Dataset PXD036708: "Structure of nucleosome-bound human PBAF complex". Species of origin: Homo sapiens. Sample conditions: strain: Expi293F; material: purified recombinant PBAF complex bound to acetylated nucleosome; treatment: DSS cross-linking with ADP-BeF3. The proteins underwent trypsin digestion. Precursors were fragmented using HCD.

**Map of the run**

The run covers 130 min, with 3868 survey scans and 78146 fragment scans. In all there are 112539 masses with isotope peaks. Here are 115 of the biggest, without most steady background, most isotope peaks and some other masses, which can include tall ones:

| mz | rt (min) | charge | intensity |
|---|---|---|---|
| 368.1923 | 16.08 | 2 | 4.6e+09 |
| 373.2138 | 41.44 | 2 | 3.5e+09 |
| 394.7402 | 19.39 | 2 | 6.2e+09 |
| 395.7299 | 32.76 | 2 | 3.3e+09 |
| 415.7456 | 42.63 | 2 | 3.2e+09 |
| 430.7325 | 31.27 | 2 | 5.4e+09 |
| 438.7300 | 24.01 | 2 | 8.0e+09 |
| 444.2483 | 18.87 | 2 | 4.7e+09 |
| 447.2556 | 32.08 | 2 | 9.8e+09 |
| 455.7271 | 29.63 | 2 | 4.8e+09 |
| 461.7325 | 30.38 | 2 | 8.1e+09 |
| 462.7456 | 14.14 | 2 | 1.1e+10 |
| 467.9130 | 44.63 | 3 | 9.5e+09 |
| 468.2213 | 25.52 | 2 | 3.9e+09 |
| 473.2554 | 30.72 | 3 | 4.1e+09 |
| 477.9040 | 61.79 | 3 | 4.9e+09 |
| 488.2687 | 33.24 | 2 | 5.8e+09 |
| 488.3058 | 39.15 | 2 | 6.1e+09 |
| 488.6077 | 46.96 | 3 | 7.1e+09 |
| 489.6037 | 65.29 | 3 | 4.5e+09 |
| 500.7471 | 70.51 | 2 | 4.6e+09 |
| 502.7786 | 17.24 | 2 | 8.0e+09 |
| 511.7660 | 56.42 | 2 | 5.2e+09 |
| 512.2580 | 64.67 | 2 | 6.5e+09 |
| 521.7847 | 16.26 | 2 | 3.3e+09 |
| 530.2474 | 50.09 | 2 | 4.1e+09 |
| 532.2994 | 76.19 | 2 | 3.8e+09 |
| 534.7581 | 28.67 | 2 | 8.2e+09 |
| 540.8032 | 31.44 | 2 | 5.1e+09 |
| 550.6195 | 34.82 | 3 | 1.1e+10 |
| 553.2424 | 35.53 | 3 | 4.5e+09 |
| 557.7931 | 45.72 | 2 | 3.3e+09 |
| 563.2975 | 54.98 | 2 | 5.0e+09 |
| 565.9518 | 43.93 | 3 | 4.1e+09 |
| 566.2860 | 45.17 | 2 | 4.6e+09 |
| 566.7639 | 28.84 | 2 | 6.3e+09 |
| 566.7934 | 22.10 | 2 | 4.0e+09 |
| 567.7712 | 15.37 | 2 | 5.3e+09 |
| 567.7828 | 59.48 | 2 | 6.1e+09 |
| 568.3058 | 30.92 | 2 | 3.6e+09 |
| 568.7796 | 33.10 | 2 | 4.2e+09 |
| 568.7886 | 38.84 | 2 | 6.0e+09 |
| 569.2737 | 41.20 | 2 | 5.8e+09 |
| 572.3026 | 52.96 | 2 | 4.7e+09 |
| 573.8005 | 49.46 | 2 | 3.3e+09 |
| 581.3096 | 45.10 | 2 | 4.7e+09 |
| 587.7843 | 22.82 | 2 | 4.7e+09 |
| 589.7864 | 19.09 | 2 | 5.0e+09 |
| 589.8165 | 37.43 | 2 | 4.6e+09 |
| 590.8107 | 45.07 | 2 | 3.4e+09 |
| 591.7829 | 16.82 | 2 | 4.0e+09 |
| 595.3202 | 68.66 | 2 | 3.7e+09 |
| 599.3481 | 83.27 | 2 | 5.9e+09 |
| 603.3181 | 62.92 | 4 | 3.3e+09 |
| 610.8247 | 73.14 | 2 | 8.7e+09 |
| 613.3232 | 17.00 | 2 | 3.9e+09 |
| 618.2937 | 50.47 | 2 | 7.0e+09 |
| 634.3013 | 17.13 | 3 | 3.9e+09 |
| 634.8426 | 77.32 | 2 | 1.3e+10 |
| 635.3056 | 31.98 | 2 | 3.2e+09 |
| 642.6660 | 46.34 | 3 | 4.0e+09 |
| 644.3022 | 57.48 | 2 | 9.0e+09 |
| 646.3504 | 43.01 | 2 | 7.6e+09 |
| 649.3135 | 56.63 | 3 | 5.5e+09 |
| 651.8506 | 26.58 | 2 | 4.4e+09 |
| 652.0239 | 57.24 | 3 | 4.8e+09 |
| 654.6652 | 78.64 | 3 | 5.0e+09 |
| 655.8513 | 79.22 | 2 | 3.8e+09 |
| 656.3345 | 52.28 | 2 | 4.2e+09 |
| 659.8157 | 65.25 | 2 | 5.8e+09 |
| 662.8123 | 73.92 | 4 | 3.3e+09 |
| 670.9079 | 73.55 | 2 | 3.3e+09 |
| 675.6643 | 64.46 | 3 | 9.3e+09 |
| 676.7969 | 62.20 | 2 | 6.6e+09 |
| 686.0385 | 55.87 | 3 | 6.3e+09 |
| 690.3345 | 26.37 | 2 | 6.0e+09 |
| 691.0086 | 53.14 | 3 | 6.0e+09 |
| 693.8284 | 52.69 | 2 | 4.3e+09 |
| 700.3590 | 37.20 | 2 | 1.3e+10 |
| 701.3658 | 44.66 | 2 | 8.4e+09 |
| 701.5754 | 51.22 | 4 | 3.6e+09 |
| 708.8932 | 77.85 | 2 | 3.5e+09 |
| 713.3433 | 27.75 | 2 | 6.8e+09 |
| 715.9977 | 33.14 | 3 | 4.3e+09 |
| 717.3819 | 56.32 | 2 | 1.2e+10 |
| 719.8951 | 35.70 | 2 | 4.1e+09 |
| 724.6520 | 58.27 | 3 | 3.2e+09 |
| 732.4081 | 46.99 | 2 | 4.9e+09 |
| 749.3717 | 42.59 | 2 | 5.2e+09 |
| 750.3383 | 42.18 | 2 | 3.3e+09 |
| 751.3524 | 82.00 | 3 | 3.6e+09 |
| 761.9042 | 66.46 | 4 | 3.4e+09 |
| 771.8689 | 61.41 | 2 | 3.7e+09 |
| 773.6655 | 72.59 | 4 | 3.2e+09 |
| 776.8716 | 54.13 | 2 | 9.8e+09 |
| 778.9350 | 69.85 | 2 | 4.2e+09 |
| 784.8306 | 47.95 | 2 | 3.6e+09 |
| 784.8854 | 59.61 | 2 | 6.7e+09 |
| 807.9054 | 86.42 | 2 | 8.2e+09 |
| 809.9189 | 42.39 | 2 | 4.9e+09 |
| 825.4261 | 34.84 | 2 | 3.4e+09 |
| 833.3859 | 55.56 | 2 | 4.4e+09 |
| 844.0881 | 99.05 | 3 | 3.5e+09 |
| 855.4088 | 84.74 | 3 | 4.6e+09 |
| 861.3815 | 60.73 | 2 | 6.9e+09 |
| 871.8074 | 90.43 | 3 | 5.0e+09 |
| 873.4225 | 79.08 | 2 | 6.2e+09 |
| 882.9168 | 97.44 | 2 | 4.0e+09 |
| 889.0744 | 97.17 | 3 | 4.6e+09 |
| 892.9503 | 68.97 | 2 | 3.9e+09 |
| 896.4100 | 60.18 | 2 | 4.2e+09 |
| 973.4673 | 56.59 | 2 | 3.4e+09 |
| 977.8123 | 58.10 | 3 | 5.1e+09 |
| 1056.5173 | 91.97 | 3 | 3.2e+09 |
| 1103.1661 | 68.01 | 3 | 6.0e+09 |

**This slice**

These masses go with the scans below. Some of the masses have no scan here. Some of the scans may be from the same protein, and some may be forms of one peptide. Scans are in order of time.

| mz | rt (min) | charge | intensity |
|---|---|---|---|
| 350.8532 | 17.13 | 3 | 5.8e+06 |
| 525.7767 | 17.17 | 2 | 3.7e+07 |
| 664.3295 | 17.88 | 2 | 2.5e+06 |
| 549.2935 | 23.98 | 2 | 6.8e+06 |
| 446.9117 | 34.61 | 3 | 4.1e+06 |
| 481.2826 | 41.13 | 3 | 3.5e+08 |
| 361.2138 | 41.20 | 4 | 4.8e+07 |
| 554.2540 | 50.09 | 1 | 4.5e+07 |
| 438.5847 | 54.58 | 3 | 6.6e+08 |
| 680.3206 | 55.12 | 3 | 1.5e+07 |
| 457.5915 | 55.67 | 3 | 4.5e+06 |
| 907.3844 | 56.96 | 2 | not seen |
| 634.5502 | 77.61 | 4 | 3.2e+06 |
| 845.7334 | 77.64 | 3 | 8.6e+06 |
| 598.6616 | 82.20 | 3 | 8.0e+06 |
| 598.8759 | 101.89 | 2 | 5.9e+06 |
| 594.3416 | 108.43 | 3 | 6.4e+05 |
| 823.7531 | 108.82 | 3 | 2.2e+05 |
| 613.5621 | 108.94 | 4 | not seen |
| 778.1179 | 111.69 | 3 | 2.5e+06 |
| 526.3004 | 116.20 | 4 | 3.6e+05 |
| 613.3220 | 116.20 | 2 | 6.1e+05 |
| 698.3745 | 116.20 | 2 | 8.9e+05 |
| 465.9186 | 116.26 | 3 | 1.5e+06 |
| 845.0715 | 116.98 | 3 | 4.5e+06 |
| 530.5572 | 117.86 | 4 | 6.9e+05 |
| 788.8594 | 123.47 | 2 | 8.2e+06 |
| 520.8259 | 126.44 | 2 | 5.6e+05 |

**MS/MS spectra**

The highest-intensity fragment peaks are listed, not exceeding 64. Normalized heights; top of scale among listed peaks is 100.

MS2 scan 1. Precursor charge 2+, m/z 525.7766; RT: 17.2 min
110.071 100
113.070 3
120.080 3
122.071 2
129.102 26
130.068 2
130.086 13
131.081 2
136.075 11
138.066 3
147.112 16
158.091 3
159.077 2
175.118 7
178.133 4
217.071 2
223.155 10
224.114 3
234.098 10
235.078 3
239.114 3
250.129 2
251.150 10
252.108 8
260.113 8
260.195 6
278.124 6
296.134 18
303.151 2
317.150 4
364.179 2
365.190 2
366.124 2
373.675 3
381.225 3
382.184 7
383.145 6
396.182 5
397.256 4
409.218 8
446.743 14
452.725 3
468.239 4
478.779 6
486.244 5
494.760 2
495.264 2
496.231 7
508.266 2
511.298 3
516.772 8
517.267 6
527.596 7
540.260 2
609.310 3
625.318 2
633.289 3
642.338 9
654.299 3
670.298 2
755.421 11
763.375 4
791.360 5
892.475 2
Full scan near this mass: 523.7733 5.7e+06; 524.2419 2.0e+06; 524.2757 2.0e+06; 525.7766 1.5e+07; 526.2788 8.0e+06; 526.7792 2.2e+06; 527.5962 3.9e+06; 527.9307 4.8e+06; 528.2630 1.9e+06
Interpreted peaks: imm. H (110.071); y1-H2O (129.102); b3 (296.134); y1 (147.112); y7²⁺ (446.743); y1-NH3 (130.086); y6 (755.421); internal HL (251.150); internal HL-CO (223.155); y5 (642.338); parent-H2O²⁺ (516.772); internal NH (252.108); b4 (409.218); internal HLMN (496.231); parent-NH3²⁺ (517.267); y2 (260.195); b3-H2O (278.124); internal MNH (383.145); b7²⁺ (396.182); b7 (791.360); y3 (397.256); b6 (654.299); internal NH-CO (224.114); b8²⁺ (452.725); y4 (511.298); a4 (381.225); internal TH (239.114); a2 (131.081); b5 (540.260); y7 (892.475); b2 (159.077); internal NHL (365.190); y5-NH3 (625.318)
Best match: GTHLMNHLK (high, 99%)

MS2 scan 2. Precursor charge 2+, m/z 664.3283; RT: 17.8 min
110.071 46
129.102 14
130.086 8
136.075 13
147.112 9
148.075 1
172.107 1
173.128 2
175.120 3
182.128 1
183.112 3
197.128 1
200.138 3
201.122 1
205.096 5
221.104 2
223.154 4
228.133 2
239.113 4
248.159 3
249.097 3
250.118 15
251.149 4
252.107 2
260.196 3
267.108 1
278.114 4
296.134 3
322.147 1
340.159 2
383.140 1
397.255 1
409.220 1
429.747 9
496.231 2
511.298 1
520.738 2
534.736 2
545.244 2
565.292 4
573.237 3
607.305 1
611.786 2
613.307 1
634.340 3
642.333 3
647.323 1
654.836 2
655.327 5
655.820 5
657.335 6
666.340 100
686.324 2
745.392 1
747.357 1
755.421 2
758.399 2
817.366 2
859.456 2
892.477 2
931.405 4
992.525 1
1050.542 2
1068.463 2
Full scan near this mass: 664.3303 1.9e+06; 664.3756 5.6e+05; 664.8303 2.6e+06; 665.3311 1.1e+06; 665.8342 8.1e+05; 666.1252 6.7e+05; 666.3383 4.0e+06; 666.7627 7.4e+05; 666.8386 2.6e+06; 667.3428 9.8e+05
Compared with scan 1, this peptide measures about 277.10 Da heavier. The peaks in common include that scan's y1, y2, y3, y4, y5, y6 and y7. Shifted by that mass: scan 1's b3 to 573.237 (b5 here), b4 to 686.324 (b6 here), b5 to 817.366 (b7 here), b6 to 931.405 (b8 here), b7 to 1068.463 (b9 here).
Interpreted peaks: imm. H (110.071); a2 (250.118); y1-H2O (129.102); imm. Y (136.075); y1 (147.112); y1-NH3 (130.086); parent-H2O²⁺ (655.327); parent-NH3²⁺ (655.820); b8 (931.405); b2 (278.114); y5 (642.333); internal GTH (296.134); b5 (573.237); y2 (260.196); b6 (686.324); y6 (755.421); y9 (1050.542); y7 (892.477); b9²⁺ (534.736); a5 (545.244); internal HLMN (496.231); b7 (817.366); b9 (1068.463); y3 (397.255); y10²⁺ (607.305); y4 (511.298); internal GTHL (409.220)
Best match: [Carbamidomethyl]-GYGTHLMNHLK (fairly high, 85%)

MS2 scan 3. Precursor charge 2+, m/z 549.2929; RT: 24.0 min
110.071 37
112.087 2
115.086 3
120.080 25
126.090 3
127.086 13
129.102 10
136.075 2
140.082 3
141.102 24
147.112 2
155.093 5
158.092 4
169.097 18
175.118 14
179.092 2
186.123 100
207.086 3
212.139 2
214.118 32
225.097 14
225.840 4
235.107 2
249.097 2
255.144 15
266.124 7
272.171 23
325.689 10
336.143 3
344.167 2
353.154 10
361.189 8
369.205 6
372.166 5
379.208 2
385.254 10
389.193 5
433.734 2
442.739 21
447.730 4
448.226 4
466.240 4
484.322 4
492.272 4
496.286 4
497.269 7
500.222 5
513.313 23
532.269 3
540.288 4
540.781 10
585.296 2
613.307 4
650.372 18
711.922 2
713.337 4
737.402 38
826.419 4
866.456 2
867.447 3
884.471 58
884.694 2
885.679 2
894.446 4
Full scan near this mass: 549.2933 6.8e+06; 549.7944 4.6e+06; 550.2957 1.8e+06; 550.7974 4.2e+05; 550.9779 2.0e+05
Interpreted peaks: a2 (186.123); y7 (884.471); y6 (737.402); imm. H (110.071); b2 (214.118); imm. F (120.080); y4 (513.313); y2 (272.171); y7²⁺ (442.739); y5 (650.372); y2-NH3 (255.144); internal SH (225.097); y1 (175.118); parent-NH3²⁺ (540.781); internal SHQ (353.154); y5²⁺ (325.689); y3 (385.254); b3 (361.189); internal HQ (266.124); y6²⁺ (369.205); internal FSHQ (500.222); internal FSH (372.166); y8²⁺ (492.272); y1-NH3 (158.092); b7 (826.419); internal SHQL (466.240); y4-NH3 (496.286); parent-H2O²⁺ (540.288); b6 (713.337); y7-NH3 (867.447); internal SH-H2O (207.086); imm. R-NH3 (112.087); y7-H2O²⁺ (433.734); y7-H2O (866.456); internal HQL (379.208); internal FS (235.107)
Best match: NVFSHQLPR (high, 99%)

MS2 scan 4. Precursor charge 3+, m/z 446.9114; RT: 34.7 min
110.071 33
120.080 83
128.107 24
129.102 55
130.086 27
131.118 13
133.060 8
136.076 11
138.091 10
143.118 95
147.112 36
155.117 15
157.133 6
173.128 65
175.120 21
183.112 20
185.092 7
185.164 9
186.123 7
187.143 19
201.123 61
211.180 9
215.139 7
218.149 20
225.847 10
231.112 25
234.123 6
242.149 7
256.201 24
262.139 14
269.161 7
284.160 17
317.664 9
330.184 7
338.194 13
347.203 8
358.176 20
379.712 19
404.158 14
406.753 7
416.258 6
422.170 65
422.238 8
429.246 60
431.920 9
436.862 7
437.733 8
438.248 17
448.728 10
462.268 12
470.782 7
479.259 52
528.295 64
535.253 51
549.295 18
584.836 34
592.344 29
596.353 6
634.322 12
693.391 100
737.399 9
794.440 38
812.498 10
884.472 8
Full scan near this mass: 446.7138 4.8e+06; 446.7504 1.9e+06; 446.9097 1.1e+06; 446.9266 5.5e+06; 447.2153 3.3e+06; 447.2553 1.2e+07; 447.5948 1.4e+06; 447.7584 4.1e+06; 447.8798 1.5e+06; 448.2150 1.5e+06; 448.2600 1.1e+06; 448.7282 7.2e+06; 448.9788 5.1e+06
Interpreted peaks: imm. F (120.080); imm. H (110.071); y1 (175.120); y9²⁺ (549.295); y6 (737.399); y7 (884.472); b2 (242.149)
Best match: LQNVFSHQLPR (very low, 25%)

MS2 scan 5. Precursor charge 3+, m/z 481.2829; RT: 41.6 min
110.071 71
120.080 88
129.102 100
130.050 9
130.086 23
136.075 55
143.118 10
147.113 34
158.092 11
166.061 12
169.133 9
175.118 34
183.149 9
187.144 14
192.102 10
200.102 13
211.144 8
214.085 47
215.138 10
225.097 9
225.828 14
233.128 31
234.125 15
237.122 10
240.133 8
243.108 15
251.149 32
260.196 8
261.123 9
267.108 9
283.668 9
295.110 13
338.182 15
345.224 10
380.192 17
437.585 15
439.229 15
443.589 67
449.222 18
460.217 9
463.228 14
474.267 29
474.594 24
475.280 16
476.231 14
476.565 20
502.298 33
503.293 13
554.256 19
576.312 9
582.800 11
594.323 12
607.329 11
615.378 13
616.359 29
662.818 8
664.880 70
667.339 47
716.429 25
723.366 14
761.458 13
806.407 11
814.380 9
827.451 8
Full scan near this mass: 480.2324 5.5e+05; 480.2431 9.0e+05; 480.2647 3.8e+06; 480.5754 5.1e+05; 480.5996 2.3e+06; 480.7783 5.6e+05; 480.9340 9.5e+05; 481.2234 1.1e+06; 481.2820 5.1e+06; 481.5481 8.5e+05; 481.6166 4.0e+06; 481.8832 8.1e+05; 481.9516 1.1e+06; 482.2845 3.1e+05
Interpreted peaks: y1-H2O (129.102); imm. H (110.071); y11²⁺ (664.880); y11³⁺ (443.589); imm. Y (136.075); y1 (147.113); y10²⁺ (616.359); y1-NH3 (130.086); parent-H2O³⁺ (475.280); internal LSH (338.182); a2 (183.149); b2 (211.144)
Best match: IPYTELSHIIKK (fairly high, 90%)

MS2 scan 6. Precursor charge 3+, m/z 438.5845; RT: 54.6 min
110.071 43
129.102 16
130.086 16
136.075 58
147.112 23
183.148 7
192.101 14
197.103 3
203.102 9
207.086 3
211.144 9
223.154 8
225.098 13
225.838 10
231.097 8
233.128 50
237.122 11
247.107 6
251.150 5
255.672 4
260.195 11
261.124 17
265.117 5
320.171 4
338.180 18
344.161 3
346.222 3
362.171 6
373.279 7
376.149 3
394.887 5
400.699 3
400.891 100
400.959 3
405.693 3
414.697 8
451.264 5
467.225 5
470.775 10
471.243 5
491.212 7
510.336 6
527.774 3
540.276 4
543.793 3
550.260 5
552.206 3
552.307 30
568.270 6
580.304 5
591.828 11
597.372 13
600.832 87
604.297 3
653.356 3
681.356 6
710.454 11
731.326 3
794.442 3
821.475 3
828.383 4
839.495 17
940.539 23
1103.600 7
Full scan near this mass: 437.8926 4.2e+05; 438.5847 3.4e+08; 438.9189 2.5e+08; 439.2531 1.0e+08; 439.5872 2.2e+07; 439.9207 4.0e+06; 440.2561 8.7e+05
Compared with scan 5, this peptide measures about 128.10 Da lighter. Recurring here: scan 5's b2 and y1. Moved by the same mass, divided by the ion's charge: scan 5's y10²⁺ to 552.307 (y9²⁺ here), y11²⁺ to 600.832 (y10²⁺ here), y11³⁺ to 400.891 (y10³⁺ here).
Interpreted peaks: y10³⁺ (400.891); y10²⁺ (600.832); imm. Y (136.075); internal PY-CO (233.128); imm. H (110.071); y9²⁺ (552.307); y1 (147.112); y8 (940.539); internal LSH (338.180); internal PY (261.124); y7 (839.495); y1-H2O (129.102); y1-NH3 (130.086); internal SH (225.098); y5 (597.372); internal YT-CO (237.122); y6 (710.454); y2 (260.195); y10-H2O²⁺ (591.828); y8²⁺ (470.775); b2 (211.144); internal TE-CO (203.102); internal TE (231.097); internal HI-CO (223.154); internal PYTE (491.212); y3 (373.279); y9 (1103.600); a2 (183.148); y4 (510.336); internal YT-H2O (247.107); internal PYT (362.171); internal HI (251.150); b8²⁺ (471.243); internal YT (265.117); internal LSHI (451.264); internal ELSH (467.225); y4²⁺ (255.672); internal LSH-H2O (320.171); internal SH-CO (197.103); internal PYT-H2O (344.161); y7-H2O (821.475); b9²⁺ (527.774); b5 (604.297); y9-NH3²⁺ (543.793); internal SH-H2O (207.086)
Best match: IPYTELSHIIK (high, 99%)

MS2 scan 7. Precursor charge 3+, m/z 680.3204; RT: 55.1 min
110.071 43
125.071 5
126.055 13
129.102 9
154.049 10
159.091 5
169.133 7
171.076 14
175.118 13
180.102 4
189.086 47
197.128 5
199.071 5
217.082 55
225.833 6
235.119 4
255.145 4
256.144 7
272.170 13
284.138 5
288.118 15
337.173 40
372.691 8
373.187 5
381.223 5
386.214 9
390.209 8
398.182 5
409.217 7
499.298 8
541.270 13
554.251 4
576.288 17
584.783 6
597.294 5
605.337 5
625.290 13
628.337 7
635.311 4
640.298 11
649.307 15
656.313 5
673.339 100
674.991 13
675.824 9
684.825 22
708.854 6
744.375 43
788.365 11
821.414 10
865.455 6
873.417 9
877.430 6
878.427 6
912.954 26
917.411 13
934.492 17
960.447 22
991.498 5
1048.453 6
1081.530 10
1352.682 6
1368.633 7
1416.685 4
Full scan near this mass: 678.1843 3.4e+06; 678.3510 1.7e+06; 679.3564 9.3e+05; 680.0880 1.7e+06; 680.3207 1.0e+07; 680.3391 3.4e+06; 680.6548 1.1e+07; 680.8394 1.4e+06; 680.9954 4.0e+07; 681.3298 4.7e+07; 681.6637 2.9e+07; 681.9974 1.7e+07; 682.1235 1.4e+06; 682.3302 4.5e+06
Interpreted peaks: b5 (649.307); y1 (175.118); y7 (917.411); y2 (272.170); y6 (788.365); y3 (386.214); y4 (499.298); y5 (628.337); b8 (878.427); y8 (1048.453); b9 (991.498); y2-NH3 (255.145)
Best match: IKDYEGATLMEC[Carbamidomethyl]ELNPR (fairly high, 90%)

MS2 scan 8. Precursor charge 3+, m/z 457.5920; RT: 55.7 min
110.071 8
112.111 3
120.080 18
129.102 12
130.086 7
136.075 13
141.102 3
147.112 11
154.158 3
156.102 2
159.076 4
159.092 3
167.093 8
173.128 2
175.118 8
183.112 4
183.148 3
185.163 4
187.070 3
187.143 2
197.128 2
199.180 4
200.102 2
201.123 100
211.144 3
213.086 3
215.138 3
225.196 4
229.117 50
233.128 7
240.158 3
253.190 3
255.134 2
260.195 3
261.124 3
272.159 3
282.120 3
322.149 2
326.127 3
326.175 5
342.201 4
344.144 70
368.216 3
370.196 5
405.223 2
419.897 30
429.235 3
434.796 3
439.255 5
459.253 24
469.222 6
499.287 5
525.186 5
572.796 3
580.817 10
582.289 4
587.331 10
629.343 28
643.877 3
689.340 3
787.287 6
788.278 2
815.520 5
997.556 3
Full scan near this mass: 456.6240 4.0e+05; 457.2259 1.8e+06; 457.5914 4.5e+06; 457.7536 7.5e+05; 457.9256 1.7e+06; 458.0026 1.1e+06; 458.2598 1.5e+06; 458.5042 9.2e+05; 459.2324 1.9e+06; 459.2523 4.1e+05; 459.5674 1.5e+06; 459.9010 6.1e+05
Relative to scan 6, this peptide measures about 57.02 Da heavier. Recurring here: that scan's b2, y1 and y2. Moved by the same mass, divided by the ion's charge: that scan's y8 to 997.556, y8²⁺ to 499.287, y9²⁺ to 580.817, y10²⁺ to 629.343, y10³⁺ to 419.897.
Interpreted peaks: y10³⁺ (419.897); y10²⁺ (629.343); imm. Y (136.075); y1-H2O (129.102); y1 (147.112); y9²⁺ (580.817); imm. H (110.071); y1-NH3 (130.086); y8²⁺ (499.287); y2 (260.195); y8 (997.556); a2 (183.148); b2 (211.144); y3²⁺ (187.143)
Best match: IPYTELSH[Carbamidomethyl]IIK (low, 55%); IPYTE[Carbamidomethyl]LSHIIK (very low, 15%)
Positional isomers that this scan does not fully resolve.

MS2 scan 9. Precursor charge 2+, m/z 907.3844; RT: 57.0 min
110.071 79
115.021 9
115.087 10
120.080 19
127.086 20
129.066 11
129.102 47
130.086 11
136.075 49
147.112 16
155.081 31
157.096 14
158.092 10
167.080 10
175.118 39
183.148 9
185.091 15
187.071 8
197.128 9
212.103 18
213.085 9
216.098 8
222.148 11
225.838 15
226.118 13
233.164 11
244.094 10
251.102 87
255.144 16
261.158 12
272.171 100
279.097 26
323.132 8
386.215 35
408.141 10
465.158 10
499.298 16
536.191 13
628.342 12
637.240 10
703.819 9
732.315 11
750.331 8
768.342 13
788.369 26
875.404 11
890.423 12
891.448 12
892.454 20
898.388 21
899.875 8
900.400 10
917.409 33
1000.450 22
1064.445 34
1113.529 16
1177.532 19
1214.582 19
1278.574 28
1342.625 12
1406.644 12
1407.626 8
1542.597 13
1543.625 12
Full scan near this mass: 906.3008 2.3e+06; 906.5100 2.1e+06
Compared with scan 7, the neutral mass is about 225.19 Da lighter. Recurring here: that scan's y1, y2, y3, y4, y5, y6 and y7.
Interpreted peaks: y2 (272.171); a2 (251.102); imm. Y (136.075); y1 (175.118); y3 (386.215); y8 (1064.445); y7 (917.409); y10 (1278.574); b2 (279.097); y6 (788.369); y8-CH4SO (1000.450); parent-H2O²⁺ (898.388); y10-CH4SO (1214.582); y9 (1177.532); internal NP (212.103); y9-CH4SO (1113.529); y2-NH3 (255.144); y4 (499.298); b5 (536.191); b13 (1542.597); y13²⁺ (768.342); y5 (628.342); y12 (1406.644); b7-H2O (732.315); internal GA (129.066); y7-NH3 (900.400); b6 (637.240); b4 (465.158); y1-NH3 (158.092); b3 (408.141); y12²⁺ (703.819); b7 (750.331); internal EG (187.071)
Best match: DYEGATLM[Oxidation]EC[Carbamidomethyl]ELNPR (high, 99%)

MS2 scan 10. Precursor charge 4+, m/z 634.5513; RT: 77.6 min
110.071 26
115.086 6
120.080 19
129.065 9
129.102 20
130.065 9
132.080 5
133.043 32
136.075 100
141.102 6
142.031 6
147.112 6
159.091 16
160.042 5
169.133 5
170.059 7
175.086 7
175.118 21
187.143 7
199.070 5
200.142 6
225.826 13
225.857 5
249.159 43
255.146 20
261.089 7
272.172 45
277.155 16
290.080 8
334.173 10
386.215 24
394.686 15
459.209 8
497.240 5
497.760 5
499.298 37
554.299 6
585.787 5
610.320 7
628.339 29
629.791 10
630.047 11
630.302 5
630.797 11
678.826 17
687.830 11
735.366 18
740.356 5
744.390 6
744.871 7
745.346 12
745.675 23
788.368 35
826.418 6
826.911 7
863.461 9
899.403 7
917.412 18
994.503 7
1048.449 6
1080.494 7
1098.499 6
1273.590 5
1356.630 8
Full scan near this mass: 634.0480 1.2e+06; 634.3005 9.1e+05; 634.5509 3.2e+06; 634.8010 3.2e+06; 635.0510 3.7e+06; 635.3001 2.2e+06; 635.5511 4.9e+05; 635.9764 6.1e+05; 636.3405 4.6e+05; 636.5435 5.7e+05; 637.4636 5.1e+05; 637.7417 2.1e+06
Relative to scan 7, this peptide measures about 496.24 Da heavier. Recurring here: scan 7's y1, y2, y3, y4, y5, y6, y7 and y8.
Interpreted peaks: imm. Y (136.075); y2 (272.172); a2 (249.159); y4 (499.298); y6 (788.368); imm. C(cam) (133.043); y5 (628.339); y3 (386.215); y1 (175.118); y2-NH3 (255.146); y7 (917.412); b13-H2O²⁺ (735.366); b12-H2O²⁺ (678.826); b2 (277.155); y6²⁺ (394.686); parent-H2O⁴⁺ (630.047); b12²⁺ (687.830); b3 (334.173); internal GA (129.065); internal EC[Carbamidomethyl] (290.080); b12-H2O (1356.630); y7²⁺ (459.209); internal ME (261.089); b5 (610.320); y8 (1048.449); parent-NH3⁴⁺ (630.302); b4 (497.240); b11 (1273.590)
Best match: YLGYIKDYEGATLMEC[Carbamidomethyl]ELNPR (high, 99%)

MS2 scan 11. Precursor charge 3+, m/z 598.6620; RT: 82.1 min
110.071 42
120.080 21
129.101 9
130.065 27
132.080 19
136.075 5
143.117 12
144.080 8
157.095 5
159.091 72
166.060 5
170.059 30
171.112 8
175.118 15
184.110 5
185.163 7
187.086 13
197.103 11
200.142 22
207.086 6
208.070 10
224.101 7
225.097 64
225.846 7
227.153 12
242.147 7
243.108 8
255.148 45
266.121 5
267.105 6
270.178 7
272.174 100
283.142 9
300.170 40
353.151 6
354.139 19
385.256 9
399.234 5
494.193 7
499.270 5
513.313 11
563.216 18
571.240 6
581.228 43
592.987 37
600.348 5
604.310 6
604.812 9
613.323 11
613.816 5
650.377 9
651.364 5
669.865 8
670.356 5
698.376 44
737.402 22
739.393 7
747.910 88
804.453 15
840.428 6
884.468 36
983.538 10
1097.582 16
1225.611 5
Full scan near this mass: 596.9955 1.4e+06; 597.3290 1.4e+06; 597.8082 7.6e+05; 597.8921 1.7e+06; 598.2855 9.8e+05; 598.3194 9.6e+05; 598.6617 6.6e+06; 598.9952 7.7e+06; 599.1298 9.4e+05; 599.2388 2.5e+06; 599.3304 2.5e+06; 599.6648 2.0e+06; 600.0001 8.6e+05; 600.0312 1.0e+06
Compared with scan 3, the neutral mass is about 696.39 Da heavier. The peaks in common include that scan's y1, y2, y3, y4, y5, y6 and y7.
Interpreted peaks: y2 (272.174); y13²⁺ (747.910); imm. W (159.091); internal SH (225.097); y2-NH3 (255.148); y12²⁺ (698.376); imm. H (110.071); b2 (300.170); parent-NH3³⁺ (592.987); y7 (884.468); y6 (737.402); imm. F (120.080); y9 (1097.582); y1 (175.118); y14²⁺ (804.453); internal GL-CO (143.117); y4 (513.313); y10²⁺ (613.323); internal SH-CO (197.103); y8 (983.538); y5 (650.377); internal VG-CO (129.101); y3 (385.256); y10-NH3²⁺ (604.812); internal QN (243.108); internal GL (171.112); y11²⁺ (669.865); internal LQ (242.147); y13-NH3²⁺ (739.393); internal LVG (270.178); internal SH-H2O (207.086); b3 (399.234); internal HQ (266.121); internal VG (157.095)
Best match: WLVGLQNVFSHQLPR (high, 99%)

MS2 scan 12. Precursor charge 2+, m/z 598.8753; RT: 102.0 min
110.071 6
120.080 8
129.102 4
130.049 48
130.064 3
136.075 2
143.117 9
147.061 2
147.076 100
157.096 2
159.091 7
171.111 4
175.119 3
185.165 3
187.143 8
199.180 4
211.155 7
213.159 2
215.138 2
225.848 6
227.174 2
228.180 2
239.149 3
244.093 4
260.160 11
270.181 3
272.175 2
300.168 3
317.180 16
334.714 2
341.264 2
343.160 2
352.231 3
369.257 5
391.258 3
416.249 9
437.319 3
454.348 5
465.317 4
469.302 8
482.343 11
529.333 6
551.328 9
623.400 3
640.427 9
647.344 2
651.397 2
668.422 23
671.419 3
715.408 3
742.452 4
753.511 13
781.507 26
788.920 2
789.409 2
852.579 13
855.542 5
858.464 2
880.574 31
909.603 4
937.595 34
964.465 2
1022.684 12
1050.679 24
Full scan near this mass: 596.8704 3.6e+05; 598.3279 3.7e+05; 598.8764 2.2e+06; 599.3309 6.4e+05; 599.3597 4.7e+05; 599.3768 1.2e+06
Interpreted peaks: y1 (147.076); y1-NH3 (130.049); b8 (937.595); b7 (880.574); b6 (781.507); b9 (1050.679); b5 (668.422); y3 (317.180); a7 (852.579); a6 (753.511); a9 (1022.684); y2 (260.160); b4 (482.343); internal GL-CO (143.117); y4 (416.249); a5 (640.427); b8²⁺ (469.302); imm. W (159.091); y5 (529.333); a4 (454.348); b3 (369.257); internal VG-CO (129.102); internal GL (171.111); a8 (909.603); b4-NH3 (465.317); internal LL-CO (199.180); internal VL-CO (185.165); b2-NH3 (239.149); b3-NH3 (352.231); internal LW (300.168); y6 (715.408); internal LVG (270.181); b6²⁺ (391.258); b5-NH3 (651.397); a2 (228.180); internal LL (227.174); internal VL (213.159); a3 (341.264); internal LW-CO (272.175); b5²⁺ (334.714); internal VG (157.096)
Best match: RVLLWLVGLQ (high, 99%)

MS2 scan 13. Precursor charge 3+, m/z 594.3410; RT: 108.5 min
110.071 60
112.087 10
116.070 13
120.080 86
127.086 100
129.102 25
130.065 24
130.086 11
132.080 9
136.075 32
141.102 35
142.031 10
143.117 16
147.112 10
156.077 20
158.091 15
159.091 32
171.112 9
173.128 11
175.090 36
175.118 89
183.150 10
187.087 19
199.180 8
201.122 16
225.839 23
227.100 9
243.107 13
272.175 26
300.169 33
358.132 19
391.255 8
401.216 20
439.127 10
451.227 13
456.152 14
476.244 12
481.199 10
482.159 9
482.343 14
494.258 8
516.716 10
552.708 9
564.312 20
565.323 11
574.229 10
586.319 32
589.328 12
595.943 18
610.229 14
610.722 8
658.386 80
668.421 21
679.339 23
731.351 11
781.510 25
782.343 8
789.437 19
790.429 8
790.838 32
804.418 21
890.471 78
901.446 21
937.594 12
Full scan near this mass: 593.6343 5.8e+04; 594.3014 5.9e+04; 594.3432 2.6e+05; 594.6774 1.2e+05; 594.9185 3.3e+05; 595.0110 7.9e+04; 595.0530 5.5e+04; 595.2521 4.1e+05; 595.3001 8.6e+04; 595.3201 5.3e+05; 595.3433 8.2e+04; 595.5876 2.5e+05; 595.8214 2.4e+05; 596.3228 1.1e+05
Compared with scan 12, the neutral mass is about 584.27 Da heavier. Shared peaks include that scan's b4, b5, b6, b6²⁺ and b8. Shifted by that mass: that scan's y1 to 731.351 (y6 here), y3 to 901.446 (y8 here).
Interpreted peaks: b2-NH3²⁺ (120.080); imm. H (110.071); imm. W (159.091); b6 (781.510); b5 (668.421); y8 (901.446); y1 (156.077); b4 (482.343); y8²⁺ (451.227); y2 (243.107); b8 (937.594); y6 (731.351); imm. R-NH3 (112.087); b6²⁺ (391.255)
Best match: RVLLWLVGLQNVFSH (high, 99%)

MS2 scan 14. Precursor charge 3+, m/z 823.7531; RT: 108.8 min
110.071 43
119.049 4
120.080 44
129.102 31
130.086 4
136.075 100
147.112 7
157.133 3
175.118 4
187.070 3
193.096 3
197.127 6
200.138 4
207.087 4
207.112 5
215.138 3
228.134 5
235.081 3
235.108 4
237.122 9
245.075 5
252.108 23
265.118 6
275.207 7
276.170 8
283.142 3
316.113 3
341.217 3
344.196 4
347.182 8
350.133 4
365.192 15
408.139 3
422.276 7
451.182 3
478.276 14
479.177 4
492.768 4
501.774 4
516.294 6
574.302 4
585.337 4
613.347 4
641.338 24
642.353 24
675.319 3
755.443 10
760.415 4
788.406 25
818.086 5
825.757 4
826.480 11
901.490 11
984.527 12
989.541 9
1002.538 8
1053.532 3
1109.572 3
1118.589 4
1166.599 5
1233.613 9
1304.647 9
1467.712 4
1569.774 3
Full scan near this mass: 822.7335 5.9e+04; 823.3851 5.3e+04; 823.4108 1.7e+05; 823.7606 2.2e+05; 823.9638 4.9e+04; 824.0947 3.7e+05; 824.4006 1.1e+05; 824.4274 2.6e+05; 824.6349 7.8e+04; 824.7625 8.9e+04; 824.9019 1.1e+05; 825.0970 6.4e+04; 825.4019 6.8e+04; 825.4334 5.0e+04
Interpreted peaks: imm. Y (136.075); imm. F (120.080); imm. H (110.071); y1-H2O (129.102); b6 (788.406); y5 (642.353); b5 (641.338); b2 (252.108); b3 (365.192); b4 (478.276); b8-H2O (984.527); y7 (826.480); b7 (901.490); y6 (755.443); y10 (1233.613); internal TY-CO (237.122); y8 (989.541); y11 (1304.647); internal FK (276.170); b8 (1002.538); b3-H2O (347.182); y1 (147.112); y2 (275.207); y3 (422.276); internal TY (265.118); internal LT-H2O (197.127); internal NI (228.134); internal DE (245.075); internal YA-CO (207.112); y19²⁺ (1166.599); internal YADE (479.177); y9 (1118.589); b8-H2O²⁺ (492.768); y1-NH3 (130.086); b8²⁺ (501.774); internal YAD (350.133); a6 (760.415); y12 (1467.712); y4 (585.337); internal YA (235.108); a5 (613.347); b9-H2O²⁺ (574.302); internal NI-CO (200.138); internal AD (187.070); internal LT (215.138); internal NIL (341.217); y18²⁺ (1109.572); internal TYAD (451.182); internal DEY (408.139); internal ADE (316.113); b2-NH3 (235.081)
Best match: HNILYFLTYADEYAIGYFKK (high, 99%)

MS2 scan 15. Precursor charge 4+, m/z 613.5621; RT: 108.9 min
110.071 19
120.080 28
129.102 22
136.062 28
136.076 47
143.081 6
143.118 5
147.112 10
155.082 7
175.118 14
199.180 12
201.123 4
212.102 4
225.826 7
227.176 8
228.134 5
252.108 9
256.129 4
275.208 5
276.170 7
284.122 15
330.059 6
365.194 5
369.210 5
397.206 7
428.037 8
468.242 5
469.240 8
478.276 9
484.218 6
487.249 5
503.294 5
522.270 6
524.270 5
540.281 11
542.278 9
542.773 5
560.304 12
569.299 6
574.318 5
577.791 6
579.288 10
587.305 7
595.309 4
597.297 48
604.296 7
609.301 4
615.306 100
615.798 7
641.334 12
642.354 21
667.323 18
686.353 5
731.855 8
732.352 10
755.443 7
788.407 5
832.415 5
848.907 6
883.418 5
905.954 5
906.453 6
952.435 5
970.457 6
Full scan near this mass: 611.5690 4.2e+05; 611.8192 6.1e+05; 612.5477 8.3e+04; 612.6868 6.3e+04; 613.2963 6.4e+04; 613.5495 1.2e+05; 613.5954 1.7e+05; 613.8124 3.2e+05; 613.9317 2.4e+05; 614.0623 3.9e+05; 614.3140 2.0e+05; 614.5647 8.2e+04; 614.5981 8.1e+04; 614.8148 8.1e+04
Interpreted peaks: imm. Y (136.076); imm. F (120.080); y1-H2O (129.102); y5 (642.354); imm. H (110.071); b11²⁺ (667.323); b5 (641.334); y1 (147.112); b12²⁺+i (732.352); b4 (478.276); b2 (252.108); b12²⁺ (731.855); y7³⁺ (276.170); y6 (755.443); y15³⁺ (604.296); b14²⁺ (848.907); y15²⁺+i (906.453); b6 (788.407); b3 (365.194); y14²⁺ (832.415); y15²⁺ (905.954); y2 (275.208); parent-NH3⁴⁺ (609.301)
Best match: HNILYFLTYAD[Dehydrated]EYAIGYFKK (low, 40%); HNILYFLT[Dehydrated]YADEYAIGYFKK (low, 40%); HNILYFLTYADE[Dehydrated]YAIGYFKK (very low, 10%)
Positional isomers that this scan does not fully resolve.

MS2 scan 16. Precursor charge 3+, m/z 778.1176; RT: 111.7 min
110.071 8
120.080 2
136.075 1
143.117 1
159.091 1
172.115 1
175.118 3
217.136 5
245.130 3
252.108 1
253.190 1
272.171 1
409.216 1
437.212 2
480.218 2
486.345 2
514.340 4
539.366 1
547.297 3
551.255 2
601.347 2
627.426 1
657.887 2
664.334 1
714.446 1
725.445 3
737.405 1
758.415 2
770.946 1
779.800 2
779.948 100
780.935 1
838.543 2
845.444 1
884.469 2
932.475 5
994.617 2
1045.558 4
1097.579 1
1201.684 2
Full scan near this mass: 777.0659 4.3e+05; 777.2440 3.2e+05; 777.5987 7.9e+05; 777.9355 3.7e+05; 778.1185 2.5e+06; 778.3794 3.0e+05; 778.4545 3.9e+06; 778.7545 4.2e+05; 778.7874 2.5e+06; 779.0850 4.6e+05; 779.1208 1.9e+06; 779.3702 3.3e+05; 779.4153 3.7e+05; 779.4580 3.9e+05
Interpreted peaks: imm. H (110.071); y1 (175.118); b5 (725.445); y7 (884.469); imm. F (120.080); b8 (994.617); imm. W (159.091); y2 (272.171); y6 (737.405); b4 (539.366); y9 (1097.579)
Best match: [Carbamidomethyl]-RVLLWLVGLQNVFSHQLPR (very low, 35%)

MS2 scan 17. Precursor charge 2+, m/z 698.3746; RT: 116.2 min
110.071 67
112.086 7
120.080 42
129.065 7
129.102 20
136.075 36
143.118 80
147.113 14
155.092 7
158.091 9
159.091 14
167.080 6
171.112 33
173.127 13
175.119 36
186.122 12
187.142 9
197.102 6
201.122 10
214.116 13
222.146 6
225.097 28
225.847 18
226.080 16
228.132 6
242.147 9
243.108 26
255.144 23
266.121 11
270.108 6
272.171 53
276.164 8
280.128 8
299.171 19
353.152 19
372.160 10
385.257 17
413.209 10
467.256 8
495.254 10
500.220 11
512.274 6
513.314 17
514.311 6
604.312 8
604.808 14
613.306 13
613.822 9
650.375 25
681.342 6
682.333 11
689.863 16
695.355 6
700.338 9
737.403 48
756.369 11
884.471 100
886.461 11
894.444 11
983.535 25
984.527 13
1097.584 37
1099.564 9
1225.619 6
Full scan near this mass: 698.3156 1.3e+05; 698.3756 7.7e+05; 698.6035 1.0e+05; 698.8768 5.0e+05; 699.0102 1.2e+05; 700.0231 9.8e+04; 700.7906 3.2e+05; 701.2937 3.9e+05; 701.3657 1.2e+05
Compared with scan 3, this peptide measures about 298.16 Da heavier. Shared peaks include scan 3's y1, y2, y3, y4, y5, y6 and y7. Moved by the same mass: that scan's b2 to 512.274 (b5 here).
Interpreted peaks: y7 (884.471); a2 (143.118); imm. H (110.071); y2 (272.171); y6 (737.403); imm. F (120.080); y9 (1097.584); y1 (175.119); b2 (171.112); internal SH (225.097); internal QN (243.108); y8 (983.535); y5 (650.375); y2-NH3 (255.144); b3 (299.171); y3 (385.257); y4 (513.314); parent-NH3²⁺ (689.863); y10-NH3²⁺ (604.808); internal NV (214.116); internal NV-CO (186.122); internal FSHQ (500.220); b4 (413.209); b5-NH3 (495.254); y1-NH3 (158.091); internal LQ (242.147); y10-H2O²⁺ (604.312); imm. R-NH3 (112.086); internal SH-CO (197.102); b5 (512.274)
Best match: GLQNVFSHQLPR (high, 99%)

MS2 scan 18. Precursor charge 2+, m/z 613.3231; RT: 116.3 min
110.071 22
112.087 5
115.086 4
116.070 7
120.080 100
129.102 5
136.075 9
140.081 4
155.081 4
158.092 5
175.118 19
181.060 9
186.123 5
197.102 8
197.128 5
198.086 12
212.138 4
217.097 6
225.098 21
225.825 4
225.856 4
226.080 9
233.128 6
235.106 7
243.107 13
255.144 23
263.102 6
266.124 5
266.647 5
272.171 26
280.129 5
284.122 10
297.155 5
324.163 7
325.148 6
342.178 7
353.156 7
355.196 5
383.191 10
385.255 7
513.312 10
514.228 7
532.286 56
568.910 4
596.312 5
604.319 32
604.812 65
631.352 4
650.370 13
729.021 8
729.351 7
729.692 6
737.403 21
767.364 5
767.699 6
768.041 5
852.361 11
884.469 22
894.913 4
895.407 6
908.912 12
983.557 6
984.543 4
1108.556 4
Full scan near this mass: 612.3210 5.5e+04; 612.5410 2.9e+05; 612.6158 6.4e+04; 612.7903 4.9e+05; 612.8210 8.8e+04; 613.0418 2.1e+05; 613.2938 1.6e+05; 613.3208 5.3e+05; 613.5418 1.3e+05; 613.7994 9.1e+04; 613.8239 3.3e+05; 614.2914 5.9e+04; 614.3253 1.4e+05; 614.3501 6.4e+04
Relative to scan 3, the neutral mass is about 128.06 Da heavier. Shared peaks include scan 3's y1, y2, y3, y4, y5, y6 and y7. Shifted by that mass: that scan's b2 to 342.178 (b3 here).
Interpreted peaks: imm. F (120.080); parent-NH3²⁺ (604.812); parent-H2O²⁺ (604.319); y2 (272.171); y2-NH3 (255.144); imm. H (110.071); y7 (884.469); y6 (737.403); b2-H2O (225.098); y1 (175.118); b2 (243.107); y5 (650.370); y4 (513.312); b2-NH3 (226.080); internal FS (235.106); internal SHQ (353.156); y3 (385.255); b3 (342.178); b3-H2O (324.163); internal FS-H2O (217.097); b3-NH3 (325.148); imm. R-NH3 (112.087); y1-NH3 (158.092); internal HQ (266.124)
Best match: QNVFSHQLPR (high, 99%)

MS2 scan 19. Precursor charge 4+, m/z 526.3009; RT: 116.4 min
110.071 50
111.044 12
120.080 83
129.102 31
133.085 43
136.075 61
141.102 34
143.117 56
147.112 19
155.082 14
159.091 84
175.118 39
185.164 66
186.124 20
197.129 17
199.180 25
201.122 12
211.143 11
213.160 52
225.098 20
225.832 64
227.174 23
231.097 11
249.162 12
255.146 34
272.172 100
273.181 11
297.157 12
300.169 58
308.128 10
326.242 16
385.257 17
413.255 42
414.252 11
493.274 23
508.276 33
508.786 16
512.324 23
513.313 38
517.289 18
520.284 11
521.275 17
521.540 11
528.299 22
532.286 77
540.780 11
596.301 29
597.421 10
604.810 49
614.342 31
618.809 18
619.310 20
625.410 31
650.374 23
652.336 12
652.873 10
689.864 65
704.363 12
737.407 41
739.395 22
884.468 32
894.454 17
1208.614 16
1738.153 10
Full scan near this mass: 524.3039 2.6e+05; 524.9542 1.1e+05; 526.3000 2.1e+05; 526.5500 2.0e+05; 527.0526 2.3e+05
Compared with scan 11, the neutral mass is about 308.21 Da heavier. The peaks in common include scan 11's y1, y2, y3, y4, y5, y6 and y7.
Interpreted peaks: y2 (272.172); imm. W (159.091); imm. F (120.080); a2 (185.164); y12²⁺ (689.864); internal LW (300.169); b2 (213.160); imm. H (110.071); y10²⁺ (604.810); internal LLW (413.255); y6 (737.407); y1 (175.118); y4 (513.313); y2-NH3 (255.146); y7 (884.468); b5 (625.410); y10-NH3²⁺ (596.301); internal LL-CO (199.180); internal LL (227.174); y13³⁺ (493.274); y5 (650.374); b4 (512.324); y13²⁺ (739.395); internal SH (225.098); y3 (385.257); b3 (326.242); y10 (1208.614); y9²⁺ (540.780); internal LP (211.143)
Best match: VLLWLVGLQN[Ammonia-loss]VFSHQLPR (medium, 70%)

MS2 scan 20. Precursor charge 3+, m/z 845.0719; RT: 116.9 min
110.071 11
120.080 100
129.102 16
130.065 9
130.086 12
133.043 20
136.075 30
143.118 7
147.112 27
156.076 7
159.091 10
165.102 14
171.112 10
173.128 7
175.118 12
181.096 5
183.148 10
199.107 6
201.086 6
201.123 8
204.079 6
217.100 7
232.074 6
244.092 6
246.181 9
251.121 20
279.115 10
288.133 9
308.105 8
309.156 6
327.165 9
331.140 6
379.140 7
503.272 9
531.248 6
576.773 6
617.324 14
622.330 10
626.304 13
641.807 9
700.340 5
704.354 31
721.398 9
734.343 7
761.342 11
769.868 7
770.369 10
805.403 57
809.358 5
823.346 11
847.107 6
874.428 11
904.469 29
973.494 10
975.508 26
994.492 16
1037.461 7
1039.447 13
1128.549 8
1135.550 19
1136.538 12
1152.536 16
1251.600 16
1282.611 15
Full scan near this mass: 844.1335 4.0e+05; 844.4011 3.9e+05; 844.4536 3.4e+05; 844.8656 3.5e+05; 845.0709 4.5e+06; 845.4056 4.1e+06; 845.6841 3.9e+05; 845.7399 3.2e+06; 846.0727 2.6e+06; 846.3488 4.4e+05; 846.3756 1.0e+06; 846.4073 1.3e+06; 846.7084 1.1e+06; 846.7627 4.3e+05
Interpreted peaks: imm. F (120.080); y7 (805.403); y6 (704.354); y8 (904.469); y1 (147.112); y9 (975.508); a2 (251.121); imm. C(cam) (133.043); b11 (1251.600); b10 (1152.536); y1-H2O (129.102); y11 (1282.611); y5 (617.324); b9 (1039.447); y1-NH3 (130.086); b2 (279.115); internal AV (171.112); internal PTQ (327.165); y11²⁺ (641.807); y2 (246.181); internal VT (201.123); internal FC[Carbamidomethyl] (308.105); internal VT-CO (173.128); internal FC[Carbamidomethyl]A (379.140); internal AV-CO (143.118); internal C[Carbamidomethyl]A-CO (204.079); internal C[Carbamidomethyl]A (232.074); internal PT (199.107); internal PTQ-H2O (309.156); internal NE (244.092); internal C[Carbamidomethyl]AV (331.140); internal PT-H2O (181.096); b7 (809.358)
Best match: MFPTQGFTEIVFC[Carbamidomethyl]AVTSNEQVK (high, 99%)

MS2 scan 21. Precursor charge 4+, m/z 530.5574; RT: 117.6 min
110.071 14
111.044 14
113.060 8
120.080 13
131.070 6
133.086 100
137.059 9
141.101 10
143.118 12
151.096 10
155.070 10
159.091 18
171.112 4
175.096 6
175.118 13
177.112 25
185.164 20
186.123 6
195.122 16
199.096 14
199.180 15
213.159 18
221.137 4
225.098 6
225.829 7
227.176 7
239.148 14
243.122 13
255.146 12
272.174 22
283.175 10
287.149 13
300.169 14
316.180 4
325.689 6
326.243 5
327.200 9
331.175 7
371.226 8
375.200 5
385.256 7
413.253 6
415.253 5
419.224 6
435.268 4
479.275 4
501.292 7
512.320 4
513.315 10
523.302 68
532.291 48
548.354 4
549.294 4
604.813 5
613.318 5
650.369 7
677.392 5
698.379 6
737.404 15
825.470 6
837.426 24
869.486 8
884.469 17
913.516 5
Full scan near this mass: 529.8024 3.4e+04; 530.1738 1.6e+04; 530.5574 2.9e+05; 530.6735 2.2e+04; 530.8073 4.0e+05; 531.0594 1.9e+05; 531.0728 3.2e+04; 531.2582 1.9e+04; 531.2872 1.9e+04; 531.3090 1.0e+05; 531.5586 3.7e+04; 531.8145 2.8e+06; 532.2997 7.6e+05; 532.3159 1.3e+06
Compared with scan 11, this peptide measures about 325.24 Da heavier. Shared peaks include scan 11's y2, y3, y4, y5, y6, y7, y10²⁺ and y12²⁺.
Interpreted peaks: y2 (272.174); a2 (185.164); b2 (213.159); imm. W (159.091); y7 (884.469); y6 (737.404); imm. H (110.071); y1 (175.118); imm. F (120.080); y2-NH3 (255.146); y4 (513.315); y3 (385.256); y5 (650.369); internal LLW (413.253); y5²⁺ (325.689); y12²⁺ (698.379); y10²⁺ (613.318); b3 (326.243); y10-NH3²⁺ (604.813); y9²⁺ (549.294); b4 (512.320)
Best match: VLLWLVGLQNVFSHQLPR (high, 99%)

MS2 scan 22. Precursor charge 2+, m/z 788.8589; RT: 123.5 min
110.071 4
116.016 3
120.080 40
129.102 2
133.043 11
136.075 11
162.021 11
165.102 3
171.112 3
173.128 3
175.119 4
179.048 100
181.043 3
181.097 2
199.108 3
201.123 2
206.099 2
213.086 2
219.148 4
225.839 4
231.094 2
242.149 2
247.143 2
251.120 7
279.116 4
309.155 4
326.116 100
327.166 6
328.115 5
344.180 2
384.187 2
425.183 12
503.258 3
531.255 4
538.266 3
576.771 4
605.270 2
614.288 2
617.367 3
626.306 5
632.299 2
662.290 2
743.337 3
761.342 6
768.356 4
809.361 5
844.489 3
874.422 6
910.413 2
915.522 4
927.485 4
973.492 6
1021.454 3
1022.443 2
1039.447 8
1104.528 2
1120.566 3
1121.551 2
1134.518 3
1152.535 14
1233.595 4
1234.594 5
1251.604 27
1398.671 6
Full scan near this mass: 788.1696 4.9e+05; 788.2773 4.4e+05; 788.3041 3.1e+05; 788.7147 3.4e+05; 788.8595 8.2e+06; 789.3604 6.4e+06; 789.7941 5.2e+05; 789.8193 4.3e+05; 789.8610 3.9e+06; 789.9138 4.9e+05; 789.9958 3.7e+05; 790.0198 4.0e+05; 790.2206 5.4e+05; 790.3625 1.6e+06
Against scan 20, this peptide measures about 956.49 Da lighter. Shared peaks include scan 20's b2, b7, b9, b10 and b11. Shifted by that mass: that scan's y11 to 326.116 (y2 here).
Interpreted peaks: y1 (179.048); y2 (326.116); imm. F (120.080); b11 (1251.604); b10 (1152.535); y3 (425.183); imm. C(cam) (133.043); b9 (1039.447); a2 (251.120); b12 (1398.671); internal PTQ (327.166); b7 (809.361); b11-H2O+i (1234.594); b11-H2O (1233.595); b2 (279.116); internal PTQ-H2O (309.155); internal PTQGF (531.255); internal VF-CO (219.148); y6 (768.356); b10-H2O (1134.518); internal PT-CO (171.112); y4 (538.266); internal PT (199.108); internal TEI (344.180); b5 (605.270); b6 (662.290); internal PTQG (384.187); internal VF (247.143); internal PTQGFT (632.299); b8 (910.413); internal PT-H2O (181.097)
Best match: MFPTQGFTEIVFC[Carbamidomethyl] (high, 99%)

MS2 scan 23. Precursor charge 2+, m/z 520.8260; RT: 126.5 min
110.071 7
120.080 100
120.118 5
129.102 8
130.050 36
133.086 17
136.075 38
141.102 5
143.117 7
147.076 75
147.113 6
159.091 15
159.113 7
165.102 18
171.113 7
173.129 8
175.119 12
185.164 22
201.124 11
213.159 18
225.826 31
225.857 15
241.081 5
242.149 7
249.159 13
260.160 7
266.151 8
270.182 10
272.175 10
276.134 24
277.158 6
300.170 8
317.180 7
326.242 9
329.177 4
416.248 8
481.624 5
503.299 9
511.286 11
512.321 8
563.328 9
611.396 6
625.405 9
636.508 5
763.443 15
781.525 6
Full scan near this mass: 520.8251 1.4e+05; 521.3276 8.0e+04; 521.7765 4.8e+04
Against scan 12, the neutral mass is about 156.10 Da lighter. Shared peaks include that scan's y1, y2, y3 and y4. Shifted by that mass: that scan's b3 to 213.159 (b2 here), b4 to 326.242 (b3 here), b5 to 512.321 (b4 here), b6 to 625.405 (b5 here).
Interpreted peaks: y1 (147.076); y1-NH3 (130.050); a2 (185.164); b2 (213.159); imm. W (159.091); internal LVG (270.182); b5 (625.405); b3 (326.242); b4 (512.321); y4 (416.248); y2 (260.160); y3 (317.180); y2-H2O (242.149)
Best match: VLLWLVGLQ (high, 99%)

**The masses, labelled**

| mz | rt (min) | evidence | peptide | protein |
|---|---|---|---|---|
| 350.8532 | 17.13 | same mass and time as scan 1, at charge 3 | GTHLMNHLK | KAT2A (or a close relative) |
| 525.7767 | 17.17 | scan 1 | GTHLMNHLK | KAT2A (or a close relative) |
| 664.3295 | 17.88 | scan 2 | [Carbamidomethyl]-GYGTHLMNHLK | KAT2A (or a close relative) |
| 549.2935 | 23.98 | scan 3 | NVFSHQLPR | KAT2A (or a close relative) |
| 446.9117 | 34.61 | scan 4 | LQNVFSHQLPR (only a guess) | KAT2A (or a close relative), if the peptide is right |
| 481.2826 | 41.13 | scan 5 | IPYTELSHIIKK | KAT2A |
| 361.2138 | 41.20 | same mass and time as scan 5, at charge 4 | IPYTELSHIIKK | KAT2A |
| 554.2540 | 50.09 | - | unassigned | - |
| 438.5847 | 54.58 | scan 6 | IPYTELSHIIK | KAT2A |
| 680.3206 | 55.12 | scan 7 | IKDYEGATLMEC[Carbamidomethyl]ELNPR | KAT2A |
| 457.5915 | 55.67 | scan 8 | IPYTELSH[Carbamidomethyl]IIK (uncertain) | KAT2A, if the peptide is right |
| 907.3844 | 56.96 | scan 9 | DYEGATLM[Oxidation]EC[Carbamidomethyl]ELNPR | KAT2A |
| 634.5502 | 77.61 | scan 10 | YLGYIKDYEGATLMEC[Carbamidomethyl]ELNPR | KAT2A |
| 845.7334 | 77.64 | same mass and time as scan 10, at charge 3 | YLGYIKDYEGATLMEC[Carbamidomethyl]ELNPR | KAT2A |
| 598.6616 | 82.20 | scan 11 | WLVGLQNVFSHQLPR | KAT2A (or a close relative) |
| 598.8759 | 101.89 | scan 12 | RVLLWLVGLQ | KAT2A |
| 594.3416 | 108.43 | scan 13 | RVLLWLVGLQNVFSH | KAT2A |
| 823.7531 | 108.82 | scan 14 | HNILYFLTYADEYAIGYFKK | KAT2A |
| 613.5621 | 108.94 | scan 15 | HNILYFLTYAD[Dehydrated]EYAIGYFKK (site uncertain) | KAT2A |
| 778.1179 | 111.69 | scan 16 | [Carbamidomethyl]-RVLLWLVGLQNVFSHQLPR (only a guess) | KAT2A, if the peptide is right |
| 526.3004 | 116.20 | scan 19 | VLLWLVGLQN[Ammonia-loss]VFSHQLPR (uncertain) | KAT2A, if the peptide is right |
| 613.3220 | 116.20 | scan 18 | QNVFSHQLPR | KAT2A (or a close relative) |
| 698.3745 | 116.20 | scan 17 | GLQNVFSHQLPR | KAT2A (or a close relative) |
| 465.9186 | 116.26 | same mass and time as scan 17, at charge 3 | GLQNVFSHQLPR | KAT2A (or a close relative) |
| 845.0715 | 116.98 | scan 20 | MFPTQGFTEIVFC[Carbamidomethyl]AVTSNEQVK | KAT2A |
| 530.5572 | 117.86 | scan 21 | VLLWLVGLQNVFSHQLPR | KAT2A |
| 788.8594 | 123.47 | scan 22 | MFPTQGFTEIVFC[Carbamidomethyl] | KAT2A |
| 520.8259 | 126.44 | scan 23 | VLLWLVGLQ | KAT2A |

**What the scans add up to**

- Scans 1, 2, 3, 5, 6, 7, 9, 10, 11, 12, 13, 14, 15, 17, 18, 20, 21, 22 and 23: 18 peptides of Histone acetyltransferase KAT2A (KAT2A, Q92830). These scans cover residues 515-533, 567-599, 605-624 and 638-670 of its 837 residues. 6 of the peptides could also come from a close relative. Scans 4, 8, 16 and 19 may belong here too.